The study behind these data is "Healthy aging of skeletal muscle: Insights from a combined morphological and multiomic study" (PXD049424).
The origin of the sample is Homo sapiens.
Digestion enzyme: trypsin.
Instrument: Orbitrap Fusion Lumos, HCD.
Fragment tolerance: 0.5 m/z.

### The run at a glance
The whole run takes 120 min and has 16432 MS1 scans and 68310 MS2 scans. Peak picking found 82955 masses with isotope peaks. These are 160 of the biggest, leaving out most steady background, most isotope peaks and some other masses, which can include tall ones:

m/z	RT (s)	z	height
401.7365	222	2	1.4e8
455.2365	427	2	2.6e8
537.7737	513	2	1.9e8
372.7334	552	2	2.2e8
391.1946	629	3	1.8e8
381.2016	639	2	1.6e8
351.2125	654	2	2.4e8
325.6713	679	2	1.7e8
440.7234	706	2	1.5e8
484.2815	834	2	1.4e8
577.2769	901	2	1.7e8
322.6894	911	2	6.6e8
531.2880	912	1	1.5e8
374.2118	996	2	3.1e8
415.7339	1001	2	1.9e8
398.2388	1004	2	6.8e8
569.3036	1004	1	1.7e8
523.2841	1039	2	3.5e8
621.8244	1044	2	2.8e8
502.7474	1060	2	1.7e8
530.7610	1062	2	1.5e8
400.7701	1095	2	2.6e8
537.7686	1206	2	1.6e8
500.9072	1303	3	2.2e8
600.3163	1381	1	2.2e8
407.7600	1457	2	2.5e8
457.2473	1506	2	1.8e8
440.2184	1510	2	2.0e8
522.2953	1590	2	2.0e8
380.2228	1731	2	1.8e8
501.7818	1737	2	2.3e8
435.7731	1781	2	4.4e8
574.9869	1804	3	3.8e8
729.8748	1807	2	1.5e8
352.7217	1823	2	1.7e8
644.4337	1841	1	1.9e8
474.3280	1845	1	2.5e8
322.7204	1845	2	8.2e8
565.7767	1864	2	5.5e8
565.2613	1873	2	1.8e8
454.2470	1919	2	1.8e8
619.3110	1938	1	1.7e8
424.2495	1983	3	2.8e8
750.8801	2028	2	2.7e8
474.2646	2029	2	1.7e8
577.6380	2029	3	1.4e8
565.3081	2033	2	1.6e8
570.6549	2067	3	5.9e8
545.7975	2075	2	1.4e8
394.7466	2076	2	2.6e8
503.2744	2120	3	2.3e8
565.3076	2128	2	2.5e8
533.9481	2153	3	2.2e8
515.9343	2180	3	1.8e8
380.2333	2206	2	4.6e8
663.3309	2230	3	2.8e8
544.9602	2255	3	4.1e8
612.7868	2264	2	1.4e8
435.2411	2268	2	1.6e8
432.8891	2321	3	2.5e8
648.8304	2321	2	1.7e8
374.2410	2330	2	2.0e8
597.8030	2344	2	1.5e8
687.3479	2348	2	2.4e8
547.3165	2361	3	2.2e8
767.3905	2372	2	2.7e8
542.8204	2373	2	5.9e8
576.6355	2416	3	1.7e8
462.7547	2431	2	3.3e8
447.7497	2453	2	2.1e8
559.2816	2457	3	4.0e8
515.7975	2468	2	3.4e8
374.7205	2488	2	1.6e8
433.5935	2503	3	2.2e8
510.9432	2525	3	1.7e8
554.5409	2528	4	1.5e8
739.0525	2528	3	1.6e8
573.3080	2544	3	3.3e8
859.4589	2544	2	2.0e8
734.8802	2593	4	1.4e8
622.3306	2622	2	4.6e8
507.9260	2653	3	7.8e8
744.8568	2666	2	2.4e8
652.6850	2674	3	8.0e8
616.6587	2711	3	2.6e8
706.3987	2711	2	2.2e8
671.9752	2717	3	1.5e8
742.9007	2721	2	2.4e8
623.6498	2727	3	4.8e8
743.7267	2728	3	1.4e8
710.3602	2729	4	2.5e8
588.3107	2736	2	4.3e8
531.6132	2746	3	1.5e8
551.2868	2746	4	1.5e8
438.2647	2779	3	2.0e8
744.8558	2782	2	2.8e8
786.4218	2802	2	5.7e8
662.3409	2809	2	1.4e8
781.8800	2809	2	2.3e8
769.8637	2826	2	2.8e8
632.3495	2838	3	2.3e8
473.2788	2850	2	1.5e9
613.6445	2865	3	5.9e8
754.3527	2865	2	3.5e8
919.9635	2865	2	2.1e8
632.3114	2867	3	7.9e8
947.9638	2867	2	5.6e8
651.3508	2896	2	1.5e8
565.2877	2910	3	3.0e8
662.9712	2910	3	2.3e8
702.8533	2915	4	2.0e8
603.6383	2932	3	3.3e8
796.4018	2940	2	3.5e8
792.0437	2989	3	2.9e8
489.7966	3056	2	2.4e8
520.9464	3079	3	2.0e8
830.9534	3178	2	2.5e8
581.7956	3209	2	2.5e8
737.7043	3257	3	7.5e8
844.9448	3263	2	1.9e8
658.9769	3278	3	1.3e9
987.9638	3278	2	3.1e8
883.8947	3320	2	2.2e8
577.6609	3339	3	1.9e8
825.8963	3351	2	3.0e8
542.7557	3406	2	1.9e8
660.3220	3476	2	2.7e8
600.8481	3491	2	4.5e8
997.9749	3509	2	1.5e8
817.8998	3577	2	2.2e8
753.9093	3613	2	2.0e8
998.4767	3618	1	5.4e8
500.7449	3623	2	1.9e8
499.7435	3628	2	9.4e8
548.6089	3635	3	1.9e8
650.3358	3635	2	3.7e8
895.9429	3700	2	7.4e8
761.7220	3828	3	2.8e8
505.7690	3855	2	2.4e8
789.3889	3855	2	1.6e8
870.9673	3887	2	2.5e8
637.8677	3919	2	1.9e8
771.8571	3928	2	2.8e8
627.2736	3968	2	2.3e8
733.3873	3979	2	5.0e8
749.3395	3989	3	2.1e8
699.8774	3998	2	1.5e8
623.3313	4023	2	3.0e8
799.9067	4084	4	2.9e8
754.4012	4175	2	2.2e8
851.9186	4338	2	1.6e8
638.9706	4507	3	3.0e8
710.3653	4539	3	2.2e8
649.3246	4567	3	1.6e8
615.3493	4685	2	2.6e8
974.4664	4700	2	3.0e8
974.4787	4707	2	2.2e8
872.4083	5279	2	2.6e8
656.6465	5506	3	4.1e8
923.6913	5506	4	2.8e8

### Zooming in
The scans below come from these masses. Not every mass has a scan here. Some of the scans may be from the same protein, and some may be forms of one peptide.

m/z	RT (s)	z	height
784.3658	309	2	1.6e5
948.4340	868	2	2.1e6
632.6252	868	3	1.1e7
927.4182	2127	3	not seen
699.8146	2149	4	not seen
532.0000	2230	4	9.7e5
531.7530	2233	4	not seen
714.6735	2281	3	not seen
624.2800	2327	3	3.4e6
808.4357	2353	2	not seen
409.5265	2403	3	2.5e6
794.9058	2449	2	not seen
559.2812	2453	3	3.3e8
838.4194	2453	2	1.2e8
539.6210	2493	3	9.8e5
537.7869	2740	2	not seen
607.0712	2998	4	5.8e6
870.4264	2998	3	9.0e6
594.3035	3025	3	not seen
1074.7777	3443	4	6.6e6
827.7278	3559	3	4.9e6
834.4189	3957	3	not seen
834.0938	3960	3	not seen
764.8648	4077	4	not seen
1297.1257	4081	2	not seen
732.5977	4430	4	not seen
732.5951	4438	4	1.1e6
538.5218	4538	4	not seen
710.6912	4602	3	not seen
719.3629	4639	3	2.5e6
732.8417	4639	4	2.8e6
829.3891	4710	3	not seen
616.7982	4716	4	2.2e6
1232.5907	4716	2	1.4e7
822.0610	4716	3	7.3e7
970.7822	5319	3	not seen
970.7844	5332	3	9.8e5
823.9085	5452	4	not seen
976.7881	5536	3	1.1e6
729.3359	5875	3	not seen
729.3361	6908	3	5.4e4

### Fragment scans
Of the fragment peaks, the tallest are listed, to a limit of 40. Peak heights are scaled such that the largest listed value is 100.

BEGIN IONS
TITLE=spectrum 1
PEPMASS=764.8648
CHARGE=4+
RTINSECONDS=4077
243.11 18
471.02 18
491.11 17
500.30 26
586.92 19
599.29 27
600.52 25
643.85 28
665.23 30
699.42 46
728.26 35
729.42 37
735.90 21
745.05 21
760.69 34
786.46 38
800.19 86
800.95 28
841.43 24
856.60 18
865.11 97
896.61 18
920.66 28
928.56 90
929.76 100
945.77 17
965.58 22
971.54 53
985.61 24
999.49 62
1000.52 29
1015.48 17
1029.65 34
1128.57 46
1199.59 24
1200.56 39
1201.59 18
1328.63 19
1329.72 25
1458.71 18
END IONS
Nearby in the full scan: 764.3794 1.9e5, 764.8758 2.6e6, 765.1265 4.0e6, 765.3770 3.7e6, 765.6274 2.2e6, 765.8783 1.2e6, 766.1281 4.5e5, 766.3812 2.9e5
Peptide call: KQVEQ[+0.9840]EKCELQAALEEAEASLEHEEGK (long shot, 30%); alternatively KQ[+0.9840]VEQEKCELQAALEEAEASLEHEEGK (long shot, 30%); alternatively KQVEQEKCELQ[+0.9840]AALEEAEASLEHEEGK (long shot, 10%); alternatively KQVEQEKCEIQ[+0.9840]AALEEAEASLEHEEGK (long shot, 10%)
From: Myosin-2 (MYH2, Q9UKX2) (or a close relative)
Fragment ions for the first candidate: b16++ = 929.76 | b15++ = 865.11 | y8 = 928.56 | b14++ = 800.19 | y9 = 999.49 | y10 = 1128.57 | y13++ = 729.42 | y6 = 728.26 | b18++ = 1029.65 | prec-H2O++++ = 760.69 | y9 13C = 1000.52 | b16-H2O++ or y17++ = 920.66 | b17+++ = 643.85 | y5 = 599.29 | y9++ = 500.30 | y7 = 841.43 | y11 = 1199.59 | y12 = 1328.63 | b4++ = 243.11

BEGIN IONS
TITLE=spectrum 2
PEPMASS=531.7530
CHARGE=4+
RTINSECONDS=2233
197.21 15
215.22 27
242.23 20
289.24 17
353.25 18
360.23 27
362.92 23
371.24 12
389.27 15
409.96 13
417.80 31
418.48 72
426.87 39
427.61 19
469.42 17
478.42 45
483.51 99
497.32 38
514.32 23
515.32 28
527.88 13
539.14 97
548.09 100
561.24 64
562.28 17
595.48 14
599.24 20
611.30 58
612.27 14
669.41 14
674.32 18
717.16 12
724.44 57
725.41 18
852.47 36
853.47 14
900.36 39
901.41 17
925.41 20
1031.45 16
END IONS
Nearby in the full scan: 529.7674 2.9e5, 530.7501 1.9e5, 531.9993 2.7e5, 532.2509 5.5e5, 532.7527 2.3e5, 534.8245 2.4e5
Peptide call: KMEGDLNEME[Dehydrated]IQLNHANR (toss-up, 55%); alternatively KMEGDLNE[Dehydrated]MEIQLNHANR (long shot, 30%)
Localization is not certain.
From: Myosin-2 (MYH2, Q9UKX2) (or a close relative)
Fragment ions for the first candidate: y8++ = 483.51 | y9++ = 539.14 | b5 = 561.24 | y5 = 611.30 | y6 = 724.44 | b8-NH3 = 900.36 | y7++ = 426.87 | y4 = 497.32 | y7 = 852.47 | y3 = 360.23 | y6++ = 362.92 | b2-H2O = 242.23 | y6 13C = 725.41 | b6 = 674.32 | b5 13C = 562.28 | y2 = 289.24 | b8-NH3 13C = 901.41 | b9-NH3 = 1031.45 | b3 = 389.27 | y7 13C = 853.47 | y10-H2O++ = 595.48 | y5 13C = 612.27 | b3-H2O = 371.24

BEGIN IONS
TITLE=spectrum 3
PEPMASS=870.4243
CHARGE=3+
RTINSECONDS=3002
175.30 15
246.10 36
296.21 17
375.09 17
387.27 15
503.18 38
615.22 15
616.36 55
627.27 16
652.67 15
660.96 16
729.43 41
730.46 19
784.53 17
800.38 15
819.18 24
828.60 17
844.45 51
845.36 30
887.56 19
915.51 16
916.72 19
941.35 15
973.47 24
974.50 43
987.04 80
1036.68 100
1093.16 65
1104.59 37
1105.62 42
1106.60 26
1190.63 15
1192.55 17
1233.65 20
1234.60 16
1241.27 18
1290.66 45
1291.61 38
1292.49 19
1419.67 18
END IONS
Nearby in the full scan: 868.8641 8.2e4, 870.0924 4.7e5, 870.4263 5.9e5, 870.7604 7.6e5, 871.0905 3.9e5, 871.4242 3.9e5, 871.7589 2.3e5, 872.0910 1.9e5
Peptide call: KKLETDISQM[Oxidation]QGEMEDILQEAR picked at isotope +1 (very likely, 85%); alternatively KKLETDISQM[Oxidation]Q[Deamidated]GEMEDILQEAR (long shot, 5%)
Either deamidation, or the instrument picked a heavier isotope.
From: Myosin-2 (MYH2, Q9UKX2)
Fragment ions for the first candidate: y5 = 616.36 | y7 = 844.45 | y11 = 1290.66 | y6 = 729.43 | y4 = 503.18 | y11 13C = 1291.61 | y9 = 1104.59 | y2 = 246.10 | y7 13C = 845.36 | y8 = 973.47 | y10 = 1233.65 | a8 = 887.56 | y6 13C = 730.46 | y3 = 375.09 | b7 = 828.60 | y10 13C = 1234.60 | b8 = 915.51 | y1 = 175.30 | b10 = 1190.63

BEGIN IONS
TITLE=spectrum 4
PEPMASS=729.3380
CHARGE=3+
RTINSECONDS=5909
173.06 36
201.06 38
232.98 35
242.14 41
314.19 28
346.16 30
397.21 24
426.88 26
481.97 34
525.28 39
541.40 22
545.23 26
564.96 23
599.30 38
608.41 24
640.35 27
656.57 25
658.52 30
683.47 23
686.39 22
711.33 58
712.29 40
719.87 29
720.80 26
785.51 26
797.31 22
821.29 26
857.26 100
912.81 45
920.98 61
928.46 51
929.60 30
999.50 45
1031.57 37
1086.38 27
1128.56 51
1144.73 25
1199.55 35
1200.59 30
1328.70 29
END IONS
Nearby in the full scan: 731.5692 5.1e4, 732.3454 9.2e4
Peptide call: CELQAALEEAEASLEHEEGK (toss-up, 45%); alternatively CEIQAALEEAEASLEHEEGK (toss-up, 45%)
Leucine and isoleucine cannot be told apart here.
From: Myosin-2 (MYH2, Q9UKX2) (or a close relative)
Fragment ions for the first candidate: y16++ = 857.26 | y17++ = 920.98 | b7-H2O or y6-NH3 = 711.33 | y10 = 1128.56 | y8 = 928.46 | y9 = 999.50 | y5 = 599.30 | y11 = 1199.55 | b2 = 232.98 | y8 13C = 929.60 | b3 = 346.16 | y11 13C = 1200.59 | y12 = 1328.70 | b5 = 545.23 | b15-H2O++ = 785.51 | y15++ = 821.29 | y10++ = 564.96

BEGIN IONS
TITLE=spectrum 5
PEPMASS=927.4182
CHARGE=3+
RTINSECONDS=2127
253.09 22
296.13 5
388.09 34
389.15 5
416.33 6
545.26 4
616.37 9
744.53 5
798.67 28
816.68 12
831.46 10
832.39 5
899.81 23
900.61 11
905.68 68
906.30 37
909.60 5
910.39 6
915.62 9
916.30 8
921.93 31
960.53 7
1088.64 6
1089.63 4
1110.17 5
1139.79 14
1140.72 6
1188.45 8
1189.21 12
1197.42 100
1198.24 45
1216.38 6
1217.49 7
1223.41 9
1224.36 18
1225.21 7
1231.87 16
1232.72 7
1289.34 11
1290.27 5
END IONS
Peptide call: HDC[+31.9898]DLLREQYEEEQESKAELQR (toss-up, 40%)
From: Myosin-2 (MYH2, Q9UKX2), if the peptide is right
Fragment ions: y19++ = 1197.42 | b3 = 388.09 | y19+++ = 798.67 | b2 = 253.09 | y18++ = 1139.79 | y7 = 831.46 | y5 = 616.37 | y8 = 960.53 | y10 = 1217.49 | y9 = 1088.64 | b3 13C = 389.15 | y7 13C = 832.39 | y6 = 744.53 | y4 = 545.26 | y9 13C = 1089.63

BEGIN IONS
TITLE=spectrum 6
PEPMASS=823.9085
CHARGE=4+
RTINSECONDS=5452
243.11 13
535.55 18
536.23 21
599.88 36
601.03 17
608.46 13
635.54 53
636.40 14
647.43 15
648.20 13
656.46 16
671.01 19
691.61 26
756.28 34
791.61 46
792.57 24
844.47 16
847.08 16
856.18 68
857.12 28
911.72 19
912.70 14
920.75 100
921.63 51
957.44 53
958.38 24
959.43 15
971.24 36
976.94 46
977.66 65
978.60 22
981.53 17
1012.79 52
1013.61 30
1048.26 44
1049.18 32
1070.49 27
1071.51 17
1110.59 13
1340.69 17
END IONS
Peptide call: [-17.0265]-QVEQEKCELQAALEEAEASLEHEEGKILR (toss-up, 45%); alternatively [-17.0265]-QVEQEKCEIQAALEEAEASLEHEEGKILR (toss-up, 45%)
Leucine and isoleucine cannot be told apart here.
From: Myosin-2 (MYH2, Q9UKX2) (or a close relative)
Fragment ions for the first candidate: y16++ = 920.75 | y15++ = 856.18 | b8 = 957.44 | b11++ = 635.54 | y18++ = 1012.79 | y14++ = 791.61 | y17++ = 976.94 | y19++ = 1048.26 | b10++ = 599.88 | y13++ = 756.28 | b9 = 1070.49 | y12++ = 691.61 | b8 13C = 958.38 | b9++ = 536.23 | b12++ = 671.01 | y16-H2O++ = 911.72 | b9 13C = 1071.51 | y8 = 981.53 | b12 = 1340.69 | y7 = 844.47 | y15-H2O++ = 847.08 | y9 = 1110.59

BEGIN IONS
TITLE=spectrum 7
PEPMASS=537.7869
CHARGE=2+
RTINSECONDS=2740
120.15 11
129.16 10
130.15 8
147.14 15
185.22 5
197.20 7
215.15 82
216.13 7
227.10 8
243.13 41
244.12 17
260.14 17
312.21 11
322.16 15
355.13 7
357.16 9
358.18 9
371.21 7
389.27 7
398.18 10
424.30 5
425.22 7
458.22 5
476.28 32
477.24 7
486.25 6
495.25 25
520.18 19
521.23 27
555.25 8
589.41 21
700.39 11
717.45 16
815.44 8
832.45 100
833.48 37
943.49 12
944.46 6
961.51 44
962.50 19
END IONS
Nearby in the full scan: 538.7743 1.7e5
Peptide call: LEDQLSEIK (toss-up, 50%); alternatively LEDQLSELK (toss-up, 50%)
Leucine and isoleucine cannot be told apart here.
From: Myosin-2 (MYH2, Q9UKX2) (or a close relative)
Fragment ions for the first candidate: y7 = 832.45 | a2 = 215.15 | y8 = 961.51 | b2 = 243.13 | y7 13C = 833.48 | y4 = 476.28 | y5 = 589.41 | y8 13C = 962.50 | y2 = 260.14 | y6 = 717.45 | y1 = 147.14 | y8-H2O = 943.49 | y6-NH3 = 700.39 | y1-H2O = 129.16 | b3 = 358.18 | y4 13C = 477.24 | y3-H2O = 371.21 | y3 = 389.27 | b4 = 486.25

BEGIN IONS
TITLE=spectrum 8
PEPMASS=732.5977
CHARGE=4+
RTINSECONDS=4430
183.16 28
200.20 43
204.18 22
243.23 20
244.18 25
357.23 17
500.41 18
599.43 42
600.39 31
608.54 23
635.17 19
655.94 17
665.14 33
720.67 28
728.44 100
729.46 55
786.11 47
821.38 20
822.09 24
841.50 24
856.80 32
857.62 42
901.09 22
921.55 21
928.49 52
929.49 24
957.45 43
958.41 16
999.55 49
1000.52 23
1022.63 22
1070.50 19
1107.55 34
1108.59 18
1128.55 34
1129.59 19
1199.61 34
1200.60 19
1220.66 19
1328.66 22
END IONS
Peptide call: QVEQEKCELQAALEEAEASLEHEEGK (toss-up, 45%); alternatively QVEQEKCEIQAALEEAEASLEHEEGK (toss-up, 45%)
Leucine and isoleucine cannot be told apart here.
From: Myosin-2 (MYH2, Q9UKX2) (or a close relative)
Fragment ions for the first candidate: y6 = 728.44 | y8 = 928.49 | y9 = 999.55 | y14++ = 786.11 | b8-NH3 = 957.45 | a2 = 200.20 | y5 = 599.43 | y11 = 1199.61 | y10 = 1128.55 | y12++ = 665.14 | y16++ = 856.80 | y8 13C = 929.49 | y7 = 841.50 | b10++ = 608.54 | y12 = 1328.66 | y2 = 204.18 | y15++ = 821.38 | b4++ = 243.23 | y11 13C = 1200.60 | y10 13C = 1129.59 | b9-NH3 = 1070.50 | y9++ = 500.41 | b3 = 357.23 | b8-NH3 13C = 958.41

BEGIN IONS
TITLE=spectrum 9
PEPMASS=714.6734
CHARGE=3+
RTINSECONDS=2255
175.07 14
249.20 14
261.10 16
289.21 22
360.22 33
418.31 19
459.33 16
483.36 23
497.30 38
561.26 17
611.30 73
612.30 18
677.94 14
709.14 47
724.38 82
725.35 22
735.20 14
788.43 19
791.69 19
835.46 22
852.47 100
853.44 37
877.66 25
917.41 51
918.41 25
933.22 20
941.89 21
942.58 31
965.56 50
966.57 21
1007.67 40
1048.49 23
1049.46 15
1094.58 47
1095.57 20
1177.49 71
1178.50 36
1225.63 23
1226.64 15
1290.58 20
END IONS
Peptide call: KMEGDLNEMEIQLNHANR (near certain, 99%)
From: Myosin-2 (MYH2, Q9UKX2) (or a close relative)
Fragment ions: y7 = 852.47 | y6 = 724.38 | y5 = 611.30 | b10 = 1177.49 | b8 = 917.41 | y8 = 965.56 | y9 = 1094.58 | y17++ = 1007.67 | y4 = 497.30 | y7 13C = 853.44 | b10 13C = 1178.50 | y3 = 360.22 | b8 13C = 918.41 | y15++ = 877.66 | y10 = 1225.63 | y8++ = 483.36 | b9 = 1048.49 | y6 13C = 725.35 | y2 = 289.21 | y7-NH3 = 835.46 | y8 13C = 966.57 | y16++ = 941.89 | b11 = 1290.58 | y9 13C = 1095.57 | y13++ = 791.69 | b7 = 788.43 | y5 13C = 612.30 | b5 = 561.26 | b8++ = 459.33 | y10 13C = 1226.64 | b9 13C = 1049.46 | y12++ = 735.20 | y1 = 175.07 | y11++ = 677.94 | y4++ = 249.20

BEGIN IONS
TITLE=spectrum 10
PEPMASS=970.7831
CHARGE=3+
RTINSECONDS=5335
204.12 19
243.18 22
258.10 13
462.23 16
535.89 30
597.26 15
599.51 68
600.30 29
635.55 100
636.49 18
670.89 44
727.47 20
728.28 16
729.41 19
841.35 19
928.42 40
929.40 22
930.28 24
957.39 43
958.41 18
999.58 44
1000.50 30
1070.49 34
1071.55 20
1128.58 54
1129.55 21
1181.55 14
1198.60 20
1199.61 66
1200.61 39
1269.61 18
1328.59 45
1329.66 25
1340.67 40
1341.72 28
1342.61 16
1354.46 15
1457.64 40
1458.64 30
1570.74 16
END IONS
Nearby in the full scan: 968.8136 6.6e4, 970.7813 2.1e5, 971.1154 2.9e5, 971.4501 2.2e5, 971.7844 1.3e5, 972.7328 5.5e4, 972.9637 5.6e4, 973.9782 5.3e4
Peptide call: [-17.0265]-QVEQEKCELQAALEEAEASLEHEEGK (toss-up, 45%); alternatively [-17.0265]-QVEQEKCEIQAALEEAEASLEHEEGK (toss-up, 45%)
Leucine and isoleucine cannot be told apart here.
From: Myosin-2 (MYH2, Q9UKX2) (or a close relative)
Fragment ions for the first candidate: b11++ = 635.55 | y5 = 599.51 | y11 = 1199.61 | y10 = 1128.58 | y12 = 1328.59 | y9 = 999.58 | b12++ = 670.89 | b8 = 957.39 | y8 = 928.42 | y13 = 1457.64 | b12 = 1340.67 | y11 13C = 1200.61 | b9 = 1070.49 | b9++ = 535.89 | y9 13C = 1000.50 | y13 13C = 1458.64 | b12 13C = 1341.72 | y12 13C = 1329.66 | y8 13C = 929.40 | y10 13C = 1129.55 | b9 13C = 1071.55 | b13++ = 727.47 | b10 = 1198.60 | y2 = 204.12 | y13++ or y20+++ = 729.41 | y7 = 841.35 | b8 13C = 958.41 | b11 = 1269.61 | y4 = 462.23 | y14 = 1570.74 | b5 = 597.26 | b24++ = 1354.46 | b10-NH3 or y11-H2O = 1181.55

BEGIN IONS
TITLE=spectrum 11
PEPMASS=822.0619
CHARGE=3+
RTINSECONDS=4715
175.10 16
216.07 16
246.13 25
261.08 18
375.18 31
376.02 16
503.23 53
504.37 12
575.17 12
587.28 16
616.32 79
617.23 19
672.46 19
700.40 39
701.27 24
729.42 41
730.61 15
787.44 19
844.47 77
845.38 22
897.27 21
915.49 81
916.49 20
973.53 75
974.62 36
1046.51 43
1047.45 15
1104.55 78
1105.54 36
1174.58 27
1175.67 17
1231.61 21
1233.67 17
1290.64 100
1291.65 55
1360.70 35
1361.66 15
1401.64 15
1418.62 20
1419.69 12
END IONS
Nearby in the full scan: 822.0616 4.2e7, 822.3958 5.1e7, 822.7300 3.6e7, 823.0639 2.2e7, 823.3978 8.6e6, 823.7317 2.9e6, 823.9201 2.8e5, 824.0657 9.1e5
Peptide call: KLETDISQMQGEMEDILQEAR (near certain, 99%)
From: Myosin-2 (MYH2, Q9UKX2)
Fragment ions: y11 = 1290.64 | b8 = 915.49 | y5 = 616.32 | y9 = 1104.55 | y7 = 844.47 | y8 = 973.53 | y11 13C = 1291.65 | y4 = 503.23 | b9 = 1046.51 | y6 = 729.42 | b6 = 700.40 | y9 13C = 1105.54 | y8 13C = 974.62 | b12 = 1360.70 | y3 = 375.18 | b10 = 1174.58 | y2 = 246.13 | y7 13C = 845.38 | b11 = 1231.61 | y12 = 1418.62 | b8 13C = 916.49 | b7 = 787.44 | b10 13C = 1175.67 | y10 = 1233.67 | b5 = 587.28 | y1 = 175.10 | y6 13C = 730.61 | y12-NH3 = 1401.64 | b12 13C = 1361.66 | y4 13C = 504.37 | y12 13C = 1419.69

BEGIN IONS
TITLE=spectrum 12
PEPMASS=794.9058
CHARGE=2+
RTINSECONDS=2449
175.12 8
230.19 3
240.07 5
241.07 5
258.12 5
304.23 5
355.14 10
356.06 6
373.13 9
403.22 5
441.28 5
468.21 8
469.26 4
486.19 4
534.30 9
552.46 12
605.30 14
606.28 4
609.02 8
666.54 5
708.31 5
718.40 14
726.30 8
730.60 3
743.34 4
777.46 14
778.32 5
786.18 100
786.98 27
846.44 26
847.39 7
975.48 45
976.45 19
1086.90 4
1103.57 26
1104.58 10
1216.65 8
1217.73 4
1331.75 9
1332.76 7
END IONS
Peptide call: QEDLKEQLAMVER (near certain, 99%)
From: Myosin-2 (MYH2, Q9UKX2) (or a close relative)
Fragment ions: prec-H2O++ = 786.18 | y8 = 975.48 | y7 = 846.44 | y9 = 1103.57 | y8 13C = 976.45 | y5 = 605.30 | y6 = 718.40 | y9++ = 552.46 | y9 13C = 1104.58 | b3-H2O = 355.14 | y11 = 1331.75 | b3 = 373.13 | y4 = 534.30 | b4-H2O = 468.21 | y10++ = 609.02 | y10 = 1216.65 | y1 = 175.12 | b6-NH3 = 726.30 | y7 13C = 847.39 | y11 13C = 1332.76 | b2 = 258.12 | y3 = 403.22 | y11++ = 666.54 | y2 = 304.23 | b2-NH3 = 241.07 | b2-H2O = 240.07 | y5 13C = 606.28 | b4 = 486.19 | b6 = 743.34 | y10 13C = 1217.73 | a2 = 230.19

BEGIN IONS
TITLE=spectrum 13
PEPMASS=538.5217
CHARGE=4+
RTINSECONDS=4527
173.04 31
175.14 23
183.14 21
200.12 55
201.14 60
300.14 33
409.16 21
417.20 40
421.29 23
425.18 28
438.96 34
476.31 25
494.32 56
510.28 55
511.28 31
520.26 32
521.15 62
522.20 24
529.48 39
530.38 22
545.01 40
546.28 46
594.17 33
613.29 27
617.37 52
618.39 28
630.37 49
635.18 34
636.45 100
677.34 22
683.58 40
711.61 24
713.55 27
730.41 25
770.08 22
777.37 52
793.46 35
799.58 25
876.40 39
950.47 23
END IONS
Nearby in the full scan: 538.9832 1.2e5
Peptide call: no reliable match

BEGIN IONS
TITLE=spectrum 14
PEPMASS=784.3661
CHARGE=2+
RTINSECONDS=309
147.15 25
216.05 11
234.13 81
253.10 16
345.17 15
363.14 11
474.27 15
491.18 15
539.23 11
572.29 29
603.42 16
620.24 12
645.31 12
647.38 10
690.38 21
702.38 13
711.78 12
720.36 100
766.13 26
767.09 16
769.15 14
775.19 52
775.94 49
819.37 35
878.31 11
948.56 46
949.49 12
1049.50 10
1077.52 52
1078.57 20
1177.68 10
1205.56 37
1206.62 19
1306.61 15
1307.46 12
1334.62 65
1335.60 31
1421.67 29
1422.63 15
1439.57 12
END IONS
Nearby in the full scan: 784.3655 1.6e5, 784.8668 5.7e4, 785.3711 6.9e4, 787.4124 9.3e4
Peptide call: LREQYEEEQESK (near certain, 99%)
From: Myosin-2 (MYH2, Q9UKX2)
Fragment ions: y2 = 234.13 | b10 = 1334.62 | prec-H2O++ = 775.19 | b8 = 1077.52 | b7 = 948.56 | b9 = 1205.56 | b6 = 819.37 | b10 13C = 1335.60 | b11 = 1421.67 | y1 = 147.15 | b5 = 690.38 | b8 13C = 1078.57 | b9 13C = 1206.62 | b2-NH3 = 253.10 | b9++ or y5-NH3 = 603.42 | y4 = 491.18 | b11 13C = 1422.63 | y3-H2O = 345.17 | y4-NH3 = 474.27 | a10 = 1306.61 | b7 13C = 949.49 | y5 = 620.24 | y3 = 363.14 | b8++ = 539.23 | y7 = 878.31 | a8 = 1049.50

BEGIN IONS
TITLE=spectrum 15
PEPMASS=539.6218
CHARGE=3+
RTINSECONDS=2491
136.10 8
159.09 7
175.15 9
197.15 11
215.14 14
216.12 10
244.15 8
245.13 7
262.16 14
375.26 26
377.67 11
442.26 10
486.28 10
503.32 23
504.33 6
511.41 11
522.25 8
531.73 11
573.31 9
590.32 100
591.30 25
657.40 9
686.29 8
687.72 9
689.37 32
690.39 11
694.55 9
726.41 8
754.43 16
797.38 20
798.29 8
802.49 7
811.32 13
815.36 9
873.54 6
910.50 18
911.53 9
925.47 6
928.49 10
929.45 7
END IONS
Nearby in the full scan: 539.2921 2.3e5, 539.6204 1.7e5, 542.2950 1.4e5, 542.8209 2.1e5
Peptide call: Q[Deamidated]LDEKEALVSQLSR (very likely, 95%)
From: Myosin-2 (MYH2, Q9UKX2)
Fragment ions: y5 = 590.32 | y6 = 689.37 | y3 = 375.26 | y5 13C = 591.30 | y4 = 503.32 | b7-H2O = 797.38 | b8-H2O = 910.50 | y2 = 262.16 | a2 = 215.14 | y10+++ = 377.67 | y6 13C = 690.39 | y4-NH3 = 486.28 | b8 = 928.49 | b8-H2O 13C = 911.53 | y5-NH3 = 573.31 | y12++ = 687.72 | b7 = 815.36 | y1 = 175.15 | b7-H2O 13C = 798.29 | b6-H2O = 726.41 | y7 = 802.49 | b8 13C = 929.45 | y8 = 873.54 | y4 13C = 504.33

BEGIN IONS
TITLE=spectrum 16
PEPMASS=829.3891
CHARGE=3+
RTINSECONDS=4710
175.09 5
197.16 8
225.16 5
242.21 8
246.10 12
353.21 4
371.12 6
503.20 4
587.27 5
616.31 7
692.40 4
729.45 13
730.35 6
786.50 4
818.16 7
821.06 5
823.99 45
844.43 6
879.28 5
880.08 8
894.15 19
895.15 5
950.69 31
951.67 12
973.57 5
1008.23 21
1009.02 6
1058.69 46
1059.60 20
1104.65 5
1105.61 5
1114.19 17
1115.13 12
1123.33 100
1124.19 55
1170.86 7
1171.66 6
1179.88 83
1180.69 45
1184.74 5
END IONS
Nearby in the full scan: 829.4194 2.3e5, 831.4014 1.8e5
Against scan 11, this peptide measures about 21.98 Da heavier. The peaks in common include scan 11's b5, y1, y2, y4, y6, y7, y8 and y9.
Peptide call: KLETDISQMQGEMEDILQEAR plus a sodium ion in place of a proton (+21.982 Da), site not determined (very likely, 90%)
From: Myosin-2 (MYH2, Q9UKX2)
Fragment ions: y19++ = 1123.33 | y20++ = 1179.88 | y18++ = 1058.69 | y16++ = 950.69 | y17++ = 1008.23 | y15++ = 894.15 | y19-H2O++ = 1114.19 | y6 = 729.45 | y2 = 246.10 | b2 = 242.21 | y6 13C = 730.35 | y7 = 844.43 | b3 = 371.12 | b5 = 587.27 | y9 = 1104.65 | y1 = 175.09 | b2-NH3 = 225.16 | y8 = 973.57 | b15++ = 879.28 | y13++ = 786.50 | b3-H2O = 353.21 | y4 = 503.20

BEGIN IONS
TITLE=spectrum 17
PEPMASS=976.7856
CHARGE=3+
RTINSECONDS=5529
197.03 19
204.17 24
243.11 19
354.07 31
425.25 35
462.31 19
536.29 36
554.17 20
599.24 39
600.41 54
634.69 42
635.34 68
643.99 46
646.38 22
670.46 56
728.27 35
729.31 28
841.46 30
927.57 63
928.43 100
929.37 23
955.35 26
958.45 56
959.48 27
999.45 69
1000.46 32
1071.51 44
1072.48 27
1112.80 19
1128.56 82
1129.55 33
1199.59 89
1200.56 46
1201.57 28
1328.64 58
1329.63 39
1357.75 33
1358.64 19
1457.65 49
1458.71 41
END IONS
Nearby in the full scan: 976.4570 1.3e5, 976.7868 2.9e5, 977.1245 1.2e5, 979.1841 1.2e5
Peptide call: QVEQ[+0.9840]EKCELQAALEEAEASLEHEEGK (toss-up, 45%); alternatively Q[+0.9840]VEQEKCELQAALEEAEASLEHEEGK (long shot, 20%); alternatively QVEQEKCELQ[+0.9840]AALEEAEASLEHEEGK (long shot, 5%); alternatively QVEQEKCEIQ[+0.9840]AALEEAEASLEHEEGK (long shot, 5%)
From: Myosin-2 (MYH2, Q9UKX2) (or a close relative), if the peptide is right
Fragment ions for the first candidate: y8 = 928.43 | y11 = 1199.59 | y10 = 1128.56 | y9 = 999.45 | y12 = 1328.64 | y11++ = 600.41 | y13 = 1457.65 | y11 13C = 1200.56 | b9-NH3 = 1071.51 | y13 13C = 1458.71 | y5 = 599.24 | y12 13C = 1329.63 | y6 = 728.27 | y10 13C = 1129.55 | y9 13C = 1000.46 | y7 = 841.46 | b9-NH3 13C = 1072.48 | y2 = 204.17 | y8 13C = 929.37 | y4 = 462.31

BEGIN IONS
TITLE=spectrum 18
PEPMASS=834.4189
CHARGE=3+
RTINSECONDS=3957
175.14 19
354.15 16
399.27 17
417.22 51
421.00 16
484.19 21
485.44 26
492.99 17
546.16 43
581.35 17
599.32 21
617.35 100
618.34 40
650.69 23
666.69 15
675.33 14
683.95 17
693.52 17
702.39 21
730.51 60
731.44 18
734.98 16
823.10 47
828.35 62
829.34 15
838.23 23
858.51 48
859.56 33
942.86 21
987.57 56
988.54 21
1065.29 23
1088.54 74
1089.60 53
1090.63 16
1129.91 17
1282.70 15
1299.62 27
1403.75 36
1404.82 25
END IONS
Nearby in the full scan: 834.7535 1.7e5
Peptide call: ENKNLQQ[Deamidated]EISDLTEQIAEGGKR (toss-up, 50%); alternatively ENKNLQ[Deamidated]QEISDLTEQIAEGGKR (long shot, 35%); alternatively ENKNLQQEISDLTEQIAEGGKR picked at isotope +1 (long shot, 5%)
From: Myosin-2 (MYH2, Q9UKX2) (or a close relative)
Fragment ions for the first candidate: y6 = 617.35 | y10 = 1088.54 | prec-H2O+++ = 828.35 | y7 = 730.51 | y9 = 987.57 | y10 13C = 1089.60 | y4 = 417.22 | y8 = 858.51 | y5 = 546.16 | y6 13C = 618.34 | y13 = 1403.75 | y8 13C = 859.56 | y13 13C = 1404.82 | y9 13C = 988.54 | y13++ = 702.39 | b16++ or y17-H2O++ = 942.86 | b5 = 599.32 | y1 = 175.14 | y7 13C = 731.44 | y20++ = 1129.91 | y4-H2O = 399.27 | b5-H2O = 581.35 | y13-H2O++ = 693.52 | b3-H2O = 354.15 | b11-H2O = 1282.70

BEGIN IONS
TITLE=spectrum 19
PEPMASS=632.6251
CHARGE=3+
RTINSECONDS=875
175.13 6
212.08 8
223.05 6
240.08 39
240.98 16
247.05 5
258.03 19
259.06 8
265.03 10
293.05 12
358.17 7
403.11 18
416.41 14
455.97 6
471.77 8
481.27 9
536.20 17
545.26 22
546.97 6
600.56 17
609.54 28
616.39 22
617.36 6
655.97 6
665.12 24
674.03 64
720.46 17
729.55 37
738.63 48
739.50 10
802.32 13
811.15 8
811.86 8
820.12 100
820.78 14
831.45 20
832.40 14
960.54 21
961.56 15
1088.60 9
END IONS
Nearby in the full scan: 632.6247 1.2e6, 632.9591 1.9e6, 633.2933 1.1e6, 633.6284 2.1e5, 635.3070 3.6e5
Peptide call: EQYEEEQESKAELQR (near certain, 99%)
From: Myosin-2 (MYH2, Q9UKX2)
Fragment ions: y13++ = 820.12 | y11++ = 674.03 | y12++ = 738.63 | b2-H2O = 240.08 | y12-H2O++ = 729.55 | y10++ = 609.54 | y4 or y9++ = 545.26 | y5 = 616.39 | y8 = 960.54 | y7 = 831.45 | b2 = 258.03 | b3-H2O = 403.11 | y8 13C = 961.56 | y7++ or y3 = 416.41 | y9 = 1088.60 | y8-H2O++ = 471.77 | y5 13C = 617.36 | y13+++ = 546.97 | y1 = 175.13

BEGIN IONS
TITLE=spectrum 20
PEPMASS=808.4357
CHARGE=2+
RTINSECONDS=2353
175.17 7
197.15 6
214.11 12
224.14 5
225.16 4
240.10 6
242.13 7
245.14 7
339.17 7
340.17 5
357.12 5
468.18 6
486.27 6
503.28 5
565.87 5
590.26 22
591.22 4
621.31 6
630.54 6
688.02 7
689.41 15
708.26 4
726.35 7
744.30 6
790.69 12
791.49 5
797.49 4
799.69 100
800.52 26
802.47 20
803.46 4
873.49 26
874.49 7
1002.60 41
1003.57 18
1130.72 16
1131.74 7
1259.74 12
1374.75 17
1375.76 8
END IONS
Relative to scan 15, the neutral mass is about 0.99 Da lighter. Shared peaks include that scan's y1, y4, y5, y6, y7, y8 and y12++.
Peptide call: QLDEKEALVSQLSR (near certain, 99%)
From: Myosin-2 (MYH2, Q9UKX2)
Fragment ions: prec-H2O++ = 799.69 | y9 = 1002.60 | y8 = 873.49 | y5 = 590.26 | y7 = 802.47 | y9 13C = 1003.57 | y12 = 1374.75 | y10 = 1130.72 | y6 = 689.41 | a2 = 214.11 | y11 = 1259.74 | y12 13C = 1375.76 | y10 13C = 1131.74 | b6-NH3 = 726.35 | y8 13C = 874.49 | y1 = 175.17 | b3-H2O = 339.17 | y2-NH3 = 245.14 | b2 = 242.13 | y12++ = 688.02 | b4-H2O = 468.18 | y11++ = 630.54 | b3 = 357.12 | b2-H2O = 224.14 | y10++ = 565.87 | y4 = 503.28 | b7-NH3 = 797.49 | y7 13C = 803.46 | y5 13C = 591.22

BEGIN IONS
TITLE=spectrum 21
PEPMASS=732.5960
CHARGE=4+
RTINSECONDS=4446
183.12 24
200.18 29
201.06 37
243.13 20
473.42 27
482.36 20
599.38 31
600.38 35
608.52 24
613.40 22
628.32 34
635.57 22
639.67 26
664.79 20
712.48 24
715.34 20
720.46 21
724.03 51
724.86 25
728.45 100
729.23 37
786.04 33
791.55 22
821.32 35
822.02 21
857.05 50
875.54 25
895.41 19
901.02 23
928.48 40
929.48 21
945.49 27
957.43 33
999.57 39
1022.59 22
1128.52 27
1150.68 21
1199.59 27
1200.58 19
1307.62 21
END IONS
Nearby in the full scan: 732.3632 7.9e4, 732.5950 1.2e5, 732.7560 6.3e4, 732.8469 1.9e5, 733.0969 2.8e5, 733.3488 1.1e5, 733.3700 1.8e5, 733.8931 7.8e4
Peptide call: QVEQEKCELQAALEEAEASLEHEEGK (toss-up, 45%); alternatively QVEQEKCEIQAALEEAEASLEHEEGK (toss-up, 45%)
Leucine and isoleucine cannot be told apart here.
From: Myosin-2 (MYH2, Q9UKX2) (or a close relative)
Fragment ions for the first candidate: y16++ = 857.05 | y8 = 928.48 | y9 = 999.57 | y11++ = 600.38 | y15++ = 821.32 | b8-NH3 = 957.43 | y14++ = 786.04 | y5 = 599.38 | a2 = 200.18 | y11 = 1199.59 | y10 = 1128.52 | b10++ = 608.52 | b14-H2O++ = 791.55 | y8 13C = 929.48 | y13-H2O++ = 720.46 | y12++ = 664.79 | y11 13C = 1200.58

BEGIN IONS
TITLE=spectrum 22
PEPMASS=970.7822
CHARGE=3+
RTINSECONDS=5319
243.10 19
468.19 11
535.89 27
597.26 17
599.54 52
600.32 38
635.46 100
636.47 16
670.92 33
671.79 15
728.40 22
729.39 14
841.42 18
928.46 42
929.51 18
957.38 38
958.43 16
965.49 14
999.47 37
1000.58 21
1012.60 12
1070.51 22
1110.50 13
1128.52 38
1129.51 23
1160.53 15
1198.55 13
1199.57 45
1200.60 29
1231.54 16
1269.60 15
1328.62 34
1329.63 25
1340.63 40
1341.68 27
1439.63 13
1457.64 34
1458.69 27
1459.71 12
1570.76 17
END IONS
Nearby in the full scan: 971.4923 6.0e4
Peptide call: [-17.0265]-QVEQEKCELQAALEEAEASLEHEEGK (toss-up, 45%); alternatively [-17.0265]-QVEQEKCEIQAALEEAEASLEHEEGK (toss-up, 45%)
Leucine and isoleucine cannot be told apart here.
From: Myosin-2 (MYH2, Q9UKX2) (or a close relative)
Fragment ions for the first candidate: b11++ = 635.46 | y11 = 1199.57 | y8 = 928.46 | b12 = 1340.63 | b8 = 957.38 | y10 = 1128.52 | y9 = 999.47 | y13 = 1457.64 | y12 = 1328.62 | b12++ = 670.92 | y11 13C = 1200.60 | b12 13C = 1341.68 | y13 13C = 1458.69 | b9++ = 535.89 | y12 13C = 1329.63 | y10 13C = 1129.51 | b9 = 1070.51 | y6 = 728.40 | y9 13C = 1000.58 | y8 13C = 929.51 | y7 = 841.42 | b5 = 597.26 | y14 = 1570.76 | b8 13C = 958.43 | b11 = 1269.60 | y10-H2O = 1110.50 | y13-H2O = 1439.63 | b10 = 1198.55 | b4 = 468.19

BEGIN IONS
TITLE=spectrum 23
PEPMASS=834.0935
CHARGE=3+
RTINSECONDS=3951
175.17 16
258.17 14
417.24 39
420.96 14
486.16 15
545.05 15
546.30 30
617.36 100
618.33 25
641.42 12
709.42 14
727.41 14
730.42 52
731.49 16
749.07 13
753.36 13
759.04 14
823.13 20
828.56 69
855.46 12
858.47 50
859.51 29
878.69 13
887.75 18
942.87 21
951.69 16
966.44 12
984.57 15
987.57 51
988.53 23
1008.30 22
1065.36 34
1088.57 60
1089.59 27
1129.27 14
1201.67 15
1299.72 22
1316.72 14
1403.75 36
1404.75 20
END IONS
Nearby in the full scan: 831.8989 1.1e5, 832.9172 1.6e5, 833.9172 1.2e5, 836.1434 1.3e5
Peptide call: ENKNLQQEISDLTEQIAEGGKR (near certain, 99%)
From: Myosin-2 (MYH2, Q9UKX2) (or a close relative)
Fragment ions: y6 = 617.36 | y10 = 1088.57 | y7 = 730.42 | y9 = 987.57 | y8 = 858.47 | y4 = 417.24 | y13 = 1403.75 | y19++ = 1065.36 | y5 = 546.30 | y8 13C = 859.51 | y10 13C = 1089.59 | y6 13C = 618.33 | y9 13C = 988.53 | y18++ = 1008.30 | b11 = 1299.72 | y13 13C = 1404.75 | y16++ = 887.75 | y1 = 175.17 | y17++ = 951.69 | y7 13C = 731.49 | b4 = 486.16 | y11 = 1201.67 | y10++ = 545.05 | b8 = 984.57 | y20++ = 1129.27 | y12 = 1316.72 | b6 = 727.41 | b6-H2O = 709.42 | y14++ = 759.04 | y16-H2O++ = 878.69 | y20+++ = 753.36 | b8-H2O = 966.44 | b7 = 855.46 | b11-H2O++ = 641.42

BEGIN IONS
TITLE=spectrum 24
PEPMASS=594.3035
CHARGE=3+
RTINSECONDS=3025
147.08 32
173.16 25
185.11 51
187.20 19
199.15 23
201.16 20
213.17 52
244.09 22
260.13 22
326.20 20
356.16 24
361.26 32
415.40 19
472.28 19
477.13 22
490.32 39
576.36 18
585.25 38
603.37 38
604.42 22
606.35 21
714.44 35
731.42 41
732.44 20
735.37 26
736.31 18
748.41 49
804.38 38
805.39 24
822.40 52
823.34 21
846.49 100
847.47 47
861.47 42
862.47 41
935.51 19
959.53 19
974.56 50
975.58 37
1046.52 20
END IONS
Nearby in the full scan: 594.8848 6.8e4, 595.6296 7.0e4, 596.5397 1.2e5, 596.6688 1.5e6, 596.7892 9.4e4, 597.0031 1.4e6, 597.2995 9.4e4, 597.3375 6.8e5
Peptide call: KNAYEESLDQLETLK (near certain, 99%)
From: Myosin-2 (MYH2, Q9UKX2) (or a close relative)
Fragment ions: y7 = 846.49 | b7 = 822.40 | y7 13C = 847.47 | y6 = 731.42 | y4 = 490.32 | b7-H2O = 804.38 | y5 = 603.37 | y6-NH3 = 714.44 | y1 = 147.08 | y3 = 361.26 | b6 = 735.37 | b7-H2O 13C = 805.39 | b4 = 477.13 | y2 = 260.13 | b5 = 606.35 | b7 13C = 823.34 | y9 = 1046.52 | y6 13C = 732.44 | y8 = 959.53 | b8 = 935.51 | y4-H2O = 472.28

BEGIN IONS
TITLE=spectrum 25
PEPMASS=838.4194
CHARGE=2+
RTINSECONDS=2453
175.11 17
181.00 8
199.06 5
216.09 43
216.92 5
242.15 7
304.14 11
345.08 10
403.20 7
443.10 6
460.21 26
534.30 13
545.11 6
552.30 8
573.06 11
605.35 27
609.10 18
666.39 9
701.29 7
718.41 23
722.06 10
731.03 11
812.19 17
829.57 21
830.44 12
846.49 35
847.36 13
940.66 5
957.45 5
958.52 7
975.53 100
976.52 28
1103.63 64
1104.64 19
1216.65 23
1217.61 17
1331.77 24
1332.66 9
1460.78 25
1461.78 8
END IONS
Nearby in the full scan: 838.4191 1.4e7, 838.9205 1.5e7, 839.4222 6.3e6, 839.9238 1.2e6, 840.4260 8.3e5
Relative to scan 12, this peptide measures about 87.03 Da heavier. The peaks in common include that scan's y7, y8, y9, y9++, y10, y10++, y11 and y11++. Shifted by that mass: that scan's b2 to 345.08 (b3 here), b3 to 460.21 (b4 here).
Peptide call: SQEDLKEQLAMVER (near certain, 99%)
From: Myosin-2 (MYH2, Q9UKX2) (or a close relative)
Fragment ions: y8 = 975.53 | y9 = 1103.63 | b2 = 216.09 | y7 = 846.49 | y8 13C = 976.52 | y5 = 605.35 | b4 = 460.21 | y12 = 1460.78 | y11 = 1331.77 | y10 = 1216.65 | y6 = 718.41 | prec-H2O++ = 829.57 | y9 13C = 1104.64 | y10++ = 609.10 | y10 13C = 1217.61 | y1 = 175.11 | y4 = 534.30 | y7 13C = 847.36 | y2 = 304.14 | y12++ = 731.03 | b3 = 345.08 | y12-H2O++ = 722.06 | y11++ = 666.39 | y11 13C = 1332.66 | y12 13C = 1461.78 | y9++ = 552.30 | y3 = 403.20 | b6 = 701.29 | b4-NH3 = 443.10 | b8-H2O = 940.66 | y8-H2O = 957.45 | b2-NH3 = 199.06

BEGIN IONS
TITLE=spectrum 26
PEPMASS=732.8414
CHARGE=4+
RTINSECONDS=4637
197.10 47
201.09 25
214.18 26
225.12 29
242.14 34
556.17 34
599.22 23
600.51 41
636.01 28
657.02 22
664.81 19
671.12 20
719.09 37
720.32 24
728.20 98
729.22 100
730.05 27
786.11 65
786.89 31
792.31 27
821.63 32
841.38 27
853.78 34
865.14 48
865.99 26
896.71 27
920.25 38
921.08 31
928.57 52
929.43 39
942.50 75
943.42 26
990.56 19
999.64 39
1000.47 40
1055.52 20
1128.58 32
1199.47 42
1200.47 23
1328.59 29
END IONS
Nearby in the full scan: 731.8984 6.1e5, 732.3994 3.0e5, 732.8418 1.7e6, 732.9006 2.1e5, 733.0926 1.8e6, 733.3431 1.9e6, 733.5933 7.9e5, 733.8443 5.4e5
Peptide call: Q[+0.9840]VEQEKCELQAALEEAEASLEHEEGK (long shot, 25%); alternatively QVEQ[+0.9840]EKCELQAALEEAEASLEHEEGK (long shot, 20%); alternatively QVEQEKCELQ[+0.9840]AALEEAEASLEHEEGK (long shot, 15%); alternatively QVEQEKCEIQ[+0.9840]AALEEAEASLEHEEGK (long shot, 15%)
From: Myosin-2 (MYH2, Q9UKX2) (or a close relative), if the peptide is right
Fragment ions for the first candidate: y13++ = 729.22 | y6 = 728.20 | y14++ = 786.11 | y8 = 928.57 | y11 = 1199.47 | y11++ = 600.51 | y9 = 999.64 | y8 13C = 929.43 | y15++ = 821.63 | y10 = 1128.58 | y12 = 1328.59 | b14-H2O++ or b14-NH3++ = 792.31 | y7 = 841.38 | a2 = 201.09 | y5 = 599.22 | y11 13C = 1200.47 | y12++ = 664.81

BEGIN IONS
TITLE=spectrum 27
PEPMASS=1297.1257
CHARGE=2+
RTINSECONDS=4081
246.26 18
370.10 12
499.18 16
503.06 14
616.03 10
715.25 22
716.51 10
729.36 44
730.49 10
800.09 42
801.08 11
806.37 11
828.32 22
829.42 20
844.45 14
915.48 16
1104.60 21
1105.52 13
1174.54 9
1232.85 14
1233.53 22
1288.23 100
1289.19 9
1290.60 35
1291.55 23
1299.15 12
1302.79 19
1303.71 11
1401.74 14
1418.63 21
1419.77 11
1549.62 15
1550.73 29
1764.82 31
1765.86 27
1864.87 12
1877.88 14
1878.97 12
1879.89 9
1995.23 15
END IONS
Peptide call: KKLETDISQMQ[Deamidated]GEMEDILQEAR (toss-up, 50%); alternatively KKLETDISQ[Deamidated]MQGEMEDILQEAR (toss-up, 40%); alternatively KKLETDISQMQGEMEDILQEAR picked at isotope +1 (long shot, 5%)
From: Myosin-2 (MYH2, Q9UKX2)
Fragment ions for the first candidate: prec-H2O++ = 1288.23 | y6 = 729.36 | y11 = 1290.60 | y13 = 1550.73 | y11 13C = 1291.55 | b6 = 715.25 | b7 = 828.32 | y10 = 1233.53 | y9 = 1104.60 | y2 = 246.26 | b8 = 915.48 | b4 = 499.18 | y7 = 844.45 | y4 = 503.06 | y12-H2O = 1401.74 | y9 13C = 1105.52 | b16 = 1864.87 | b3 = 370.10 | y6 13C = 730.49 | y5 = 616.03 | b10 = 1174.54

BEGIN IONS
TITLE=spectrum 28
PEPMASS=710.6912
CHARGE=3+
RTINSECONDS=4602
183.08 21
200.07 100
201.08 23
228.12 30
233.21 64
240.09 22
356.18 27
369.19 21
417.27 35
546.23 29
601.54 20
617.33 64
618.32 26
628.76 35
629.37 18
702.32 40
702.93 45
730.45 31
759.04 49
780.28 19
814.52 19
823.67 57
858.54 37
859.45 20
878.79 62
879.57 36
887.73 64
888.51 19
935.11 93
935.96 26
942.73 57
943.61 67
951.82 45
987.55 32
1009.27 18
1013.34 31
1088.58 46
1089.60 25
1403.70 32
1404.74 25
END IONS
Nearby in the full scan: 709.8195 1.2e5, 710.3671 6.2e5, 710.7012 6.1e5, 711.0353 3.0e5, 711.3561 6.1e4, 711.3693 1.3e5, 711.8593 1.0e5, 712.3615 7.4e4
Relative to scan 23, this peptide measures about 370.21 Da lighter. Shared peaks include that scan's y7, y8, y9, y10, y13, y14++, y16++ and y17++. Moved by the same mass, divided by the ion's charge: scan 23's y18++ to 823.67 (y15++ here).
Peptide call: NLQQ[Deamidated]EISDLTEQIAEGGKR (likely, 80%); alternatively NLQQEISDLTEQIAEGGKR picked at isotope +1 (long shot, 5%)
Either deamidation, or the instrument picked a heavier isotope.
From: Myosin-2 (MYH2, Q9UKX2) (or a close relative)
Fragment ions for the first candidate: a2 = 200.07 | y6 = 617.33 | y16++ = 887.73 | y15++ = 823.67 | y14++ = 759.04 | y10 = 1088.58 | y17++ = 951.82 | y13++ = 702.32 | y8 = 858.54 | y4 = 417.27 | y13 = 1403.70 | y9 = 987.55 | y7 = 730.45 | b2 = 228.12 | y5 = 546.23 | b3 = 356.18 | y6 13C = 618.32 | y13 13C = 1404.74 | y10 13C = 1089.60 | y11++ = 601.54 | y8 13C = 859.45 | b7 or y15-H2O++ = 814.52 | y17-H2O+++ or y17-NH3+++ = 629.37

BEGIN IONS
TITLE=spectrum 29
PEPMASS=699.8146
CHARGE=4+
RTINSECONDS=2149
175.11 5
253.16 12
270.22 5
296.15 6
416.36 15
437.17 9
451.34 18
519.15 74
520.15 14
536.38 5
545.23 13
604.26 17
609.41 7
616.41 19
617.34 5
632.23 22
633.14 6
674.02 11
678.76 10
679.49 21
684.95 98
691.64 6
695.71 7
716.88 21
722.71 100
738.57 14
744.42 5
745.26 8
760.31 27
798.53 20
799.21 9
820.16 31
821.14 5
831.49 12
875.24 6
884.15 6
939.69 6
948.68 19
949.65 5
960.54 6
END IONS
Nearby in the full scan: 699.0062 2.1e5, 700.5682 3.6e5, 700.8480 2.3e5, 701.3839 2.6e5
Peptide call: HDC[+47.9847]DLLREQYEEEQESKAELQR (toss-up, 40%)
From: Myosin-2 (MYH2, Q9UKX2), if the peptide is right
Fragment ions: y17+++ = 722.71 | y16+++ or b16+++ = 684.95 | b4 = 519.15 | y13++ = 820.16 | y18+++ = 760.31 | b5 = 632.23 | y19+++ = 798.53 | y5 = 616.41 | y15++ = 948.68 | b7++ = 451.34 | a5 = 604.26 | y3 = 416.36 | y12++ = 738.57 | b4 13C = 520.15 | y4 or y9++ = 545.23 | b2 = 253.16 | y7 = 831.49 | y11++ = 674.02 | b6 = 745.26 | y10++ = 609.41 | y14++ = 884.15 | b5 13C = 633.14 | y8 = 960.54 | y15-H2O++ = 939.69 | y5 13C = 617.34 | y1 = 175.11 | y6 = 744.42

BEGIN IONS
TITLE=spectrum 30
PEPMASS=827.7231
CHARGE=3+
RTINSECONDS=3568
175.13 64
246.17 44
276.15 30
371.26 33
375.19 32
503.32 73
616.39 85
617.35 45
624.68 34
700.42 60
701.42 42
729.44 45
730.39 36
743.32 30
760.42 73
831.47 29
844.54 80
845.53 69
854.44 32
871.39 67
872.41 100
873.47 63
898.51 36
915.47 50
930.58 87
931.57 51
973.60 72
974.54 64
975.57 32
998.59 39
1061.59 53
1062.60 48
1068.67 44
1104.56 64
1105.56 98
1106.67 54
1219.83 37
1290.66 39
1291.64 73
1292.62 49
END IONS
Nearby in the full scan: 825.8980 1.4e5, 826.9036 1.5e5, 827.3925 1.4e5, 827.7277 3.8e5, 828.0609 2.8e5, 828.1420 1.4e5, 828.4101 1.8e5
Peptide call: KLETDISQM[Oxidation]QGEMEDILQEAR picked at isotope +1 (toss-up, 40%); alternatively KLETDISQM[Oxidation]Q[Deamidated]GEMEDILQEAR (long shot, 35%); alternatively KLETDISQ[Deamidated]M[Oxidation]QGEMEDILQEAR (long shot, 5%)
From: Myosin-2 (MYH2, Q9UKX2)
Fragment ions for the first candidate: y5 = 616.39 | y7 = 844.54 | y4 = 503.32 | y8 = 973.60 | y1 = 175.13 | y9 = 1104.56 | b6 = 700.42 | b8 = 915.47 | y6 = 729.44 | y2 = 246.17 | y11 = 1290.66 | b8-NH3 = 898.51 | b11++ = 624.68 | b3 = 371.26 | y3 = 375.19

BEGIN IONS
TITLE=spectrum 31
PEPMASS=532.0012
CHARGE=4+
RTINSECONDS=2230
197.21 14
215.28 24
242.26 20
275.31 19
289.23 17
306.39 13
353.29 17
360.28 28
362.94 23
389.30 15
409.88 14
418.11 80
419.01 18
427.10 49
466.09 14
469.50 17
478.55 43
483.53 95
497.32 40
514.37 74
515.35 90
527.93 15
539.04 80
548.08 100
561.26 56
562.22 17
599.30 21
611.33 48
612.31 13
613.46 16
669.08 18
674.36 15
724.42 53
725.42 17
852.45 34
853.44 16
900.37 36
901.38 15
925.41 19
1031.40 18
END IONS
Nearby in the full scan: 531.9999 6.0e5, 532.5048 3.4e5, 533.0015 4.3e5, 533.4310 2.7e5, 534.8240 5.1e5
Relative to scan 9, the neutral mass is about 17.02 Da lighter. The peaks in common include that scan's b5, y2, y3, y4, y5, y6, y7 and y8++. Moved by the same mass: that scan's b8 to 900.37, b9 to 1031.40.
Peptide call: KMEGDLN[Ammonia-loss]EMEIQLNHANR (likely, 70%)
From: Myosin-2 (MYH2, Q9UKX2) (or a close relative), if the peptide is right
Fragment ions: y9++ = 548.08 | y8++ = 483.53 | b5 = 561.26 | y6 = 724.42 | y5 = 611.33 | y4 = 497.32 | b8 = 900.37 | y7 = 852.45 | y3 = 360.28 | y6++ = 362.94 | b9 = 1031.40 | y11-H2O++ = 669.08 | b5 13C = 562.22 | y2 = 289.23 | y6 13C = 725.42 | y10++ = 613.46 | y7 13C = 853.44 | b6 = 674.36 | b8 13C = 901.38 | b3 = 389.30 | y5++ = 306.39 | y5 13C = 612.31

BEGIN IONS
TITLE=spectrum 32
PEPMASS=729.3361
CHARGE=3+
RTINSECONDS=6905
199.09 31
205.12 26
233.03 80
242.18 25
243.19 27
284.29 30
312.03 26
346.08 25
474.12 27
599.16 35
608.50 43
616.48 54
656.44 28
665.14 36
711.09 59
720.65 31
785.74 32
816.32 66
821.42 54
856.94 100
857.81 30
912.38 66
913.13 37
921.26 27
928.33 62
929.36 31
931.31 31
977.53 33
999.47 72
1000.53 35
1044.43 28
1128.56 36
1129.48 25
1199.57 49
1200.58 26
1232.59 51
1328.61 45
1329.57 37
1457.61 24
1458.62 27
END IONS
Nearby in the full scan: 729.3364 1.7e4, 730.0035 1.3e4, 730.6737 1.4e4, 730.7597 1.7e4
Peptide call: CELQAALEEAEASLEHEEGK (toss-up, 45%); alternatively CEIQAALEEAEASLEHEEGK (toss-up, 45%)
Leucine and isoleucine cannot be told apart here.
From: Myosin-2 (MYH2, Q9UKX2) (or a close relative)
Fragment ions for the first candidate: y16++ = 856.94 | b2 = 233.03 | y9 = 999.47 | y8 = 928.33 | y15++ = 821.42 | y11 = 1199.57 | y12 = 1328.61 | y12 13C = 1329.57 | y10 = 1128.56 | y12++ = 665.14 | y9 13C = 1000.53 | y5 = 599.16 | y18++ = 977.53 | y14++ = 785.74 | y8 13C = 929.36 | b14 = 1458.62 | y17++ = 921.26 | b4 = 474.12 | y11 13C = 1200.58 | a2 = 205.12 | y10 13C = 1129.48 | b3 = 346.08 | y13 = 1457.61

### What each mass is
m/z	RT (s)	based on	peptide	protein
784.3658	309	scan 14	LREQYEEEQESK	MYH2
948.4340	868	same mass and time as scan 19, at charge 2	EQYEEEQESKAELQR	MYH2
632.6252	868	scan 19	EQYEEEQESKAELQR	MYH2
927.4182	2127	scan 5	HDC[+31.9898]DLLREQYEEEQESKAELQR (only a guess)	MYH2, if the peptide is right
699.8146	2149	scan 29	HDC[+47.9847]DLLREQYEEEQESKAELQR (only a guess)	MYH2, if the peptide is right
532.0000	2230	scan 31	KMEGDLN[Ammonia-loss]EMEIQLNHANR (uncertain)	MYH2 (or a close relative), if the peptide is right
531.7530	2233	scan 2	KMEGDLNEME[Dehydrated]IQLNHANR (site uncertain)	MYH2 (or a close relative)
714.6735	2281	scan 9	KMEGDLNEMEIQLNHANR	MYH2 (or a close relative)
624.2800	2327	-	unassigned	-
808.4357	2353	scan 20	QLDEKEALVSQLSR	MYH2
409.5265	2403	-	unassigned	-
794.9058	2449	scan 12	QEDLKEQLAMVER	MYH2 (or a close relative)
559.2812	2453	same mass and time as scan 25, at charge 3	SQEDLKEQLAMVER	MYH2 (or a close relative)
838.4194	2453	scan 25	SQEDLKEQLAMVER	MYH2 (or a close relative)
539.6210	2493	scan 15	Q[Deamidated]LDEKEALVSQLSR	MYH2
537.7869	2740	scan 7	LEDQLSEIK (I or L uncertain)	MYH2 (or a close relative)
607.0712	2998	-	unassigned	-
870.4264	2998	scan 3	KKLETDISQM[Oxidation]QGEMEDILQEAR picked at isotope +1	MYH2
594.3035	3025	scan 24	KNAYEESLDQLETLK	MYH2 (or a close relative)
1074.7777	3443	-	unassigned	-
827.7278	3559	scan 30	KLETDISQM[Oxidation]QGEMEDILQEAR picked at isotope +1 (modification uncertain)	MYH2
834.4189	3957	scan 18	ENKNLQQ[Deamidated]EISDLTEQIAEGGKR (modification uncertain)	MYH2 (or a close relative)
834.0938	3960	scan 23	ENKNLQQEISDLTEQIAEGGKR	MYH2 (or a close relative)
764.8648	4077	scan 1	KQVEQ[+0.9840]EKCELQAALEEAEASLEHEEGK (site uncertain)	MYH2 (or a close relative)
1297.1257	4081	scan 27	KKLETDISQMQ[Deamidated]GEMEDILQEAR (modification uncertain)	MYH2
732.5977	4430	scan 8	QVEQEKCELQAALEEAEASLEHEEGK (I or L uncertain)	MYH2 (or a close relative)
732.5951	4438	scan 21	QVEQEKCELQAALEEAEASLEHEEGK (I or L uncertain)	MYH2 (or a close relative)
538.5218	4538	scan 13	unassigned	-
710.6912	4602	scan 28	NLQQ[Deamidated]EISDLTEQIAEGGKR (uncertain)	MYH2 (or a close relative)
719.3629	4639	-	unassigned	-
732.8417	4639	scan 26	Q[+0.9840]VEQEKCELQAALEEAEASLEHEEGK (only a guess)	MYH2 (or a close relative), if the peptide is right
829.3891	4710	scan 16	KLETDISQMQGEMEDILQEAR + a sodium ion in place of a proton (+21.982 Da) (site open)	MYH2
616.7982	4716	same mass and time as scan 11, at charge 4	KLETDISQMQGEMEDILQEAR	MYH2
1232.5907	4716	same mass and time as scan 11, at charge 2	KLETDISQMQGEMEDILQEAR	MYH2
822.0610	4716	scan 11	KLETDISQMQGEMEDILQEAR	MYH2
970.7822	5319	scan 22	[-17.0265]-QVEQEKCELQAALEEAEASLEHEEGK (I or L uncertain)	MYH2 (or a close relative)
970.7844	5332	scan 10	[-17.0265]-QVEQEKCELQAALEEAEASLEHEEGK (I or L uncertain)	MYH2 (or a close relative)
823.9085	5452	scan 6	[-17.0265]-QVEQEKCELQAALEEAEASLEHEEGKILR (I or L uncertain)	MYH2 (or a close relative)
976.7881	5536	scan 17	QVEQ[+0.9840]EKCELQAALEEAEASLEHEEGK (only a guess)	MYH2 (or a close relative), if the peptide is right
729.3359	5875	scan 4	CELQAALEEAEASLEHEEGK (I or L uncertain)	MYH2 (or a close relative)
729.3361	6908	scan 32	CELQAALEEAEASLEHEEGK (I or L uncertain)	MYH2 (or a close relative)

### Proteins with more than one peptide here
- Scans 1, 2, 3, 4, 6, 7, 8, 9, 10, 11, 12, 14, 15, 16, 18, 19, 20, 21, 22, 23, 24, 25, 27, 28, 30 and 32: 16 peptides of Myosin-2 (MYH2, Q9UKX2). These scans cover residues 1258-1266, 1296-1309, 1349-1365, 1491-1505, 1507-1528, 1537-1566, 1623-1640, 1669-1682 and 1734-1755 of its 1941 residues. 11 of the peptides could also come from a close relative. Scans 5, 17, 26, 29 and 31 may belong here too.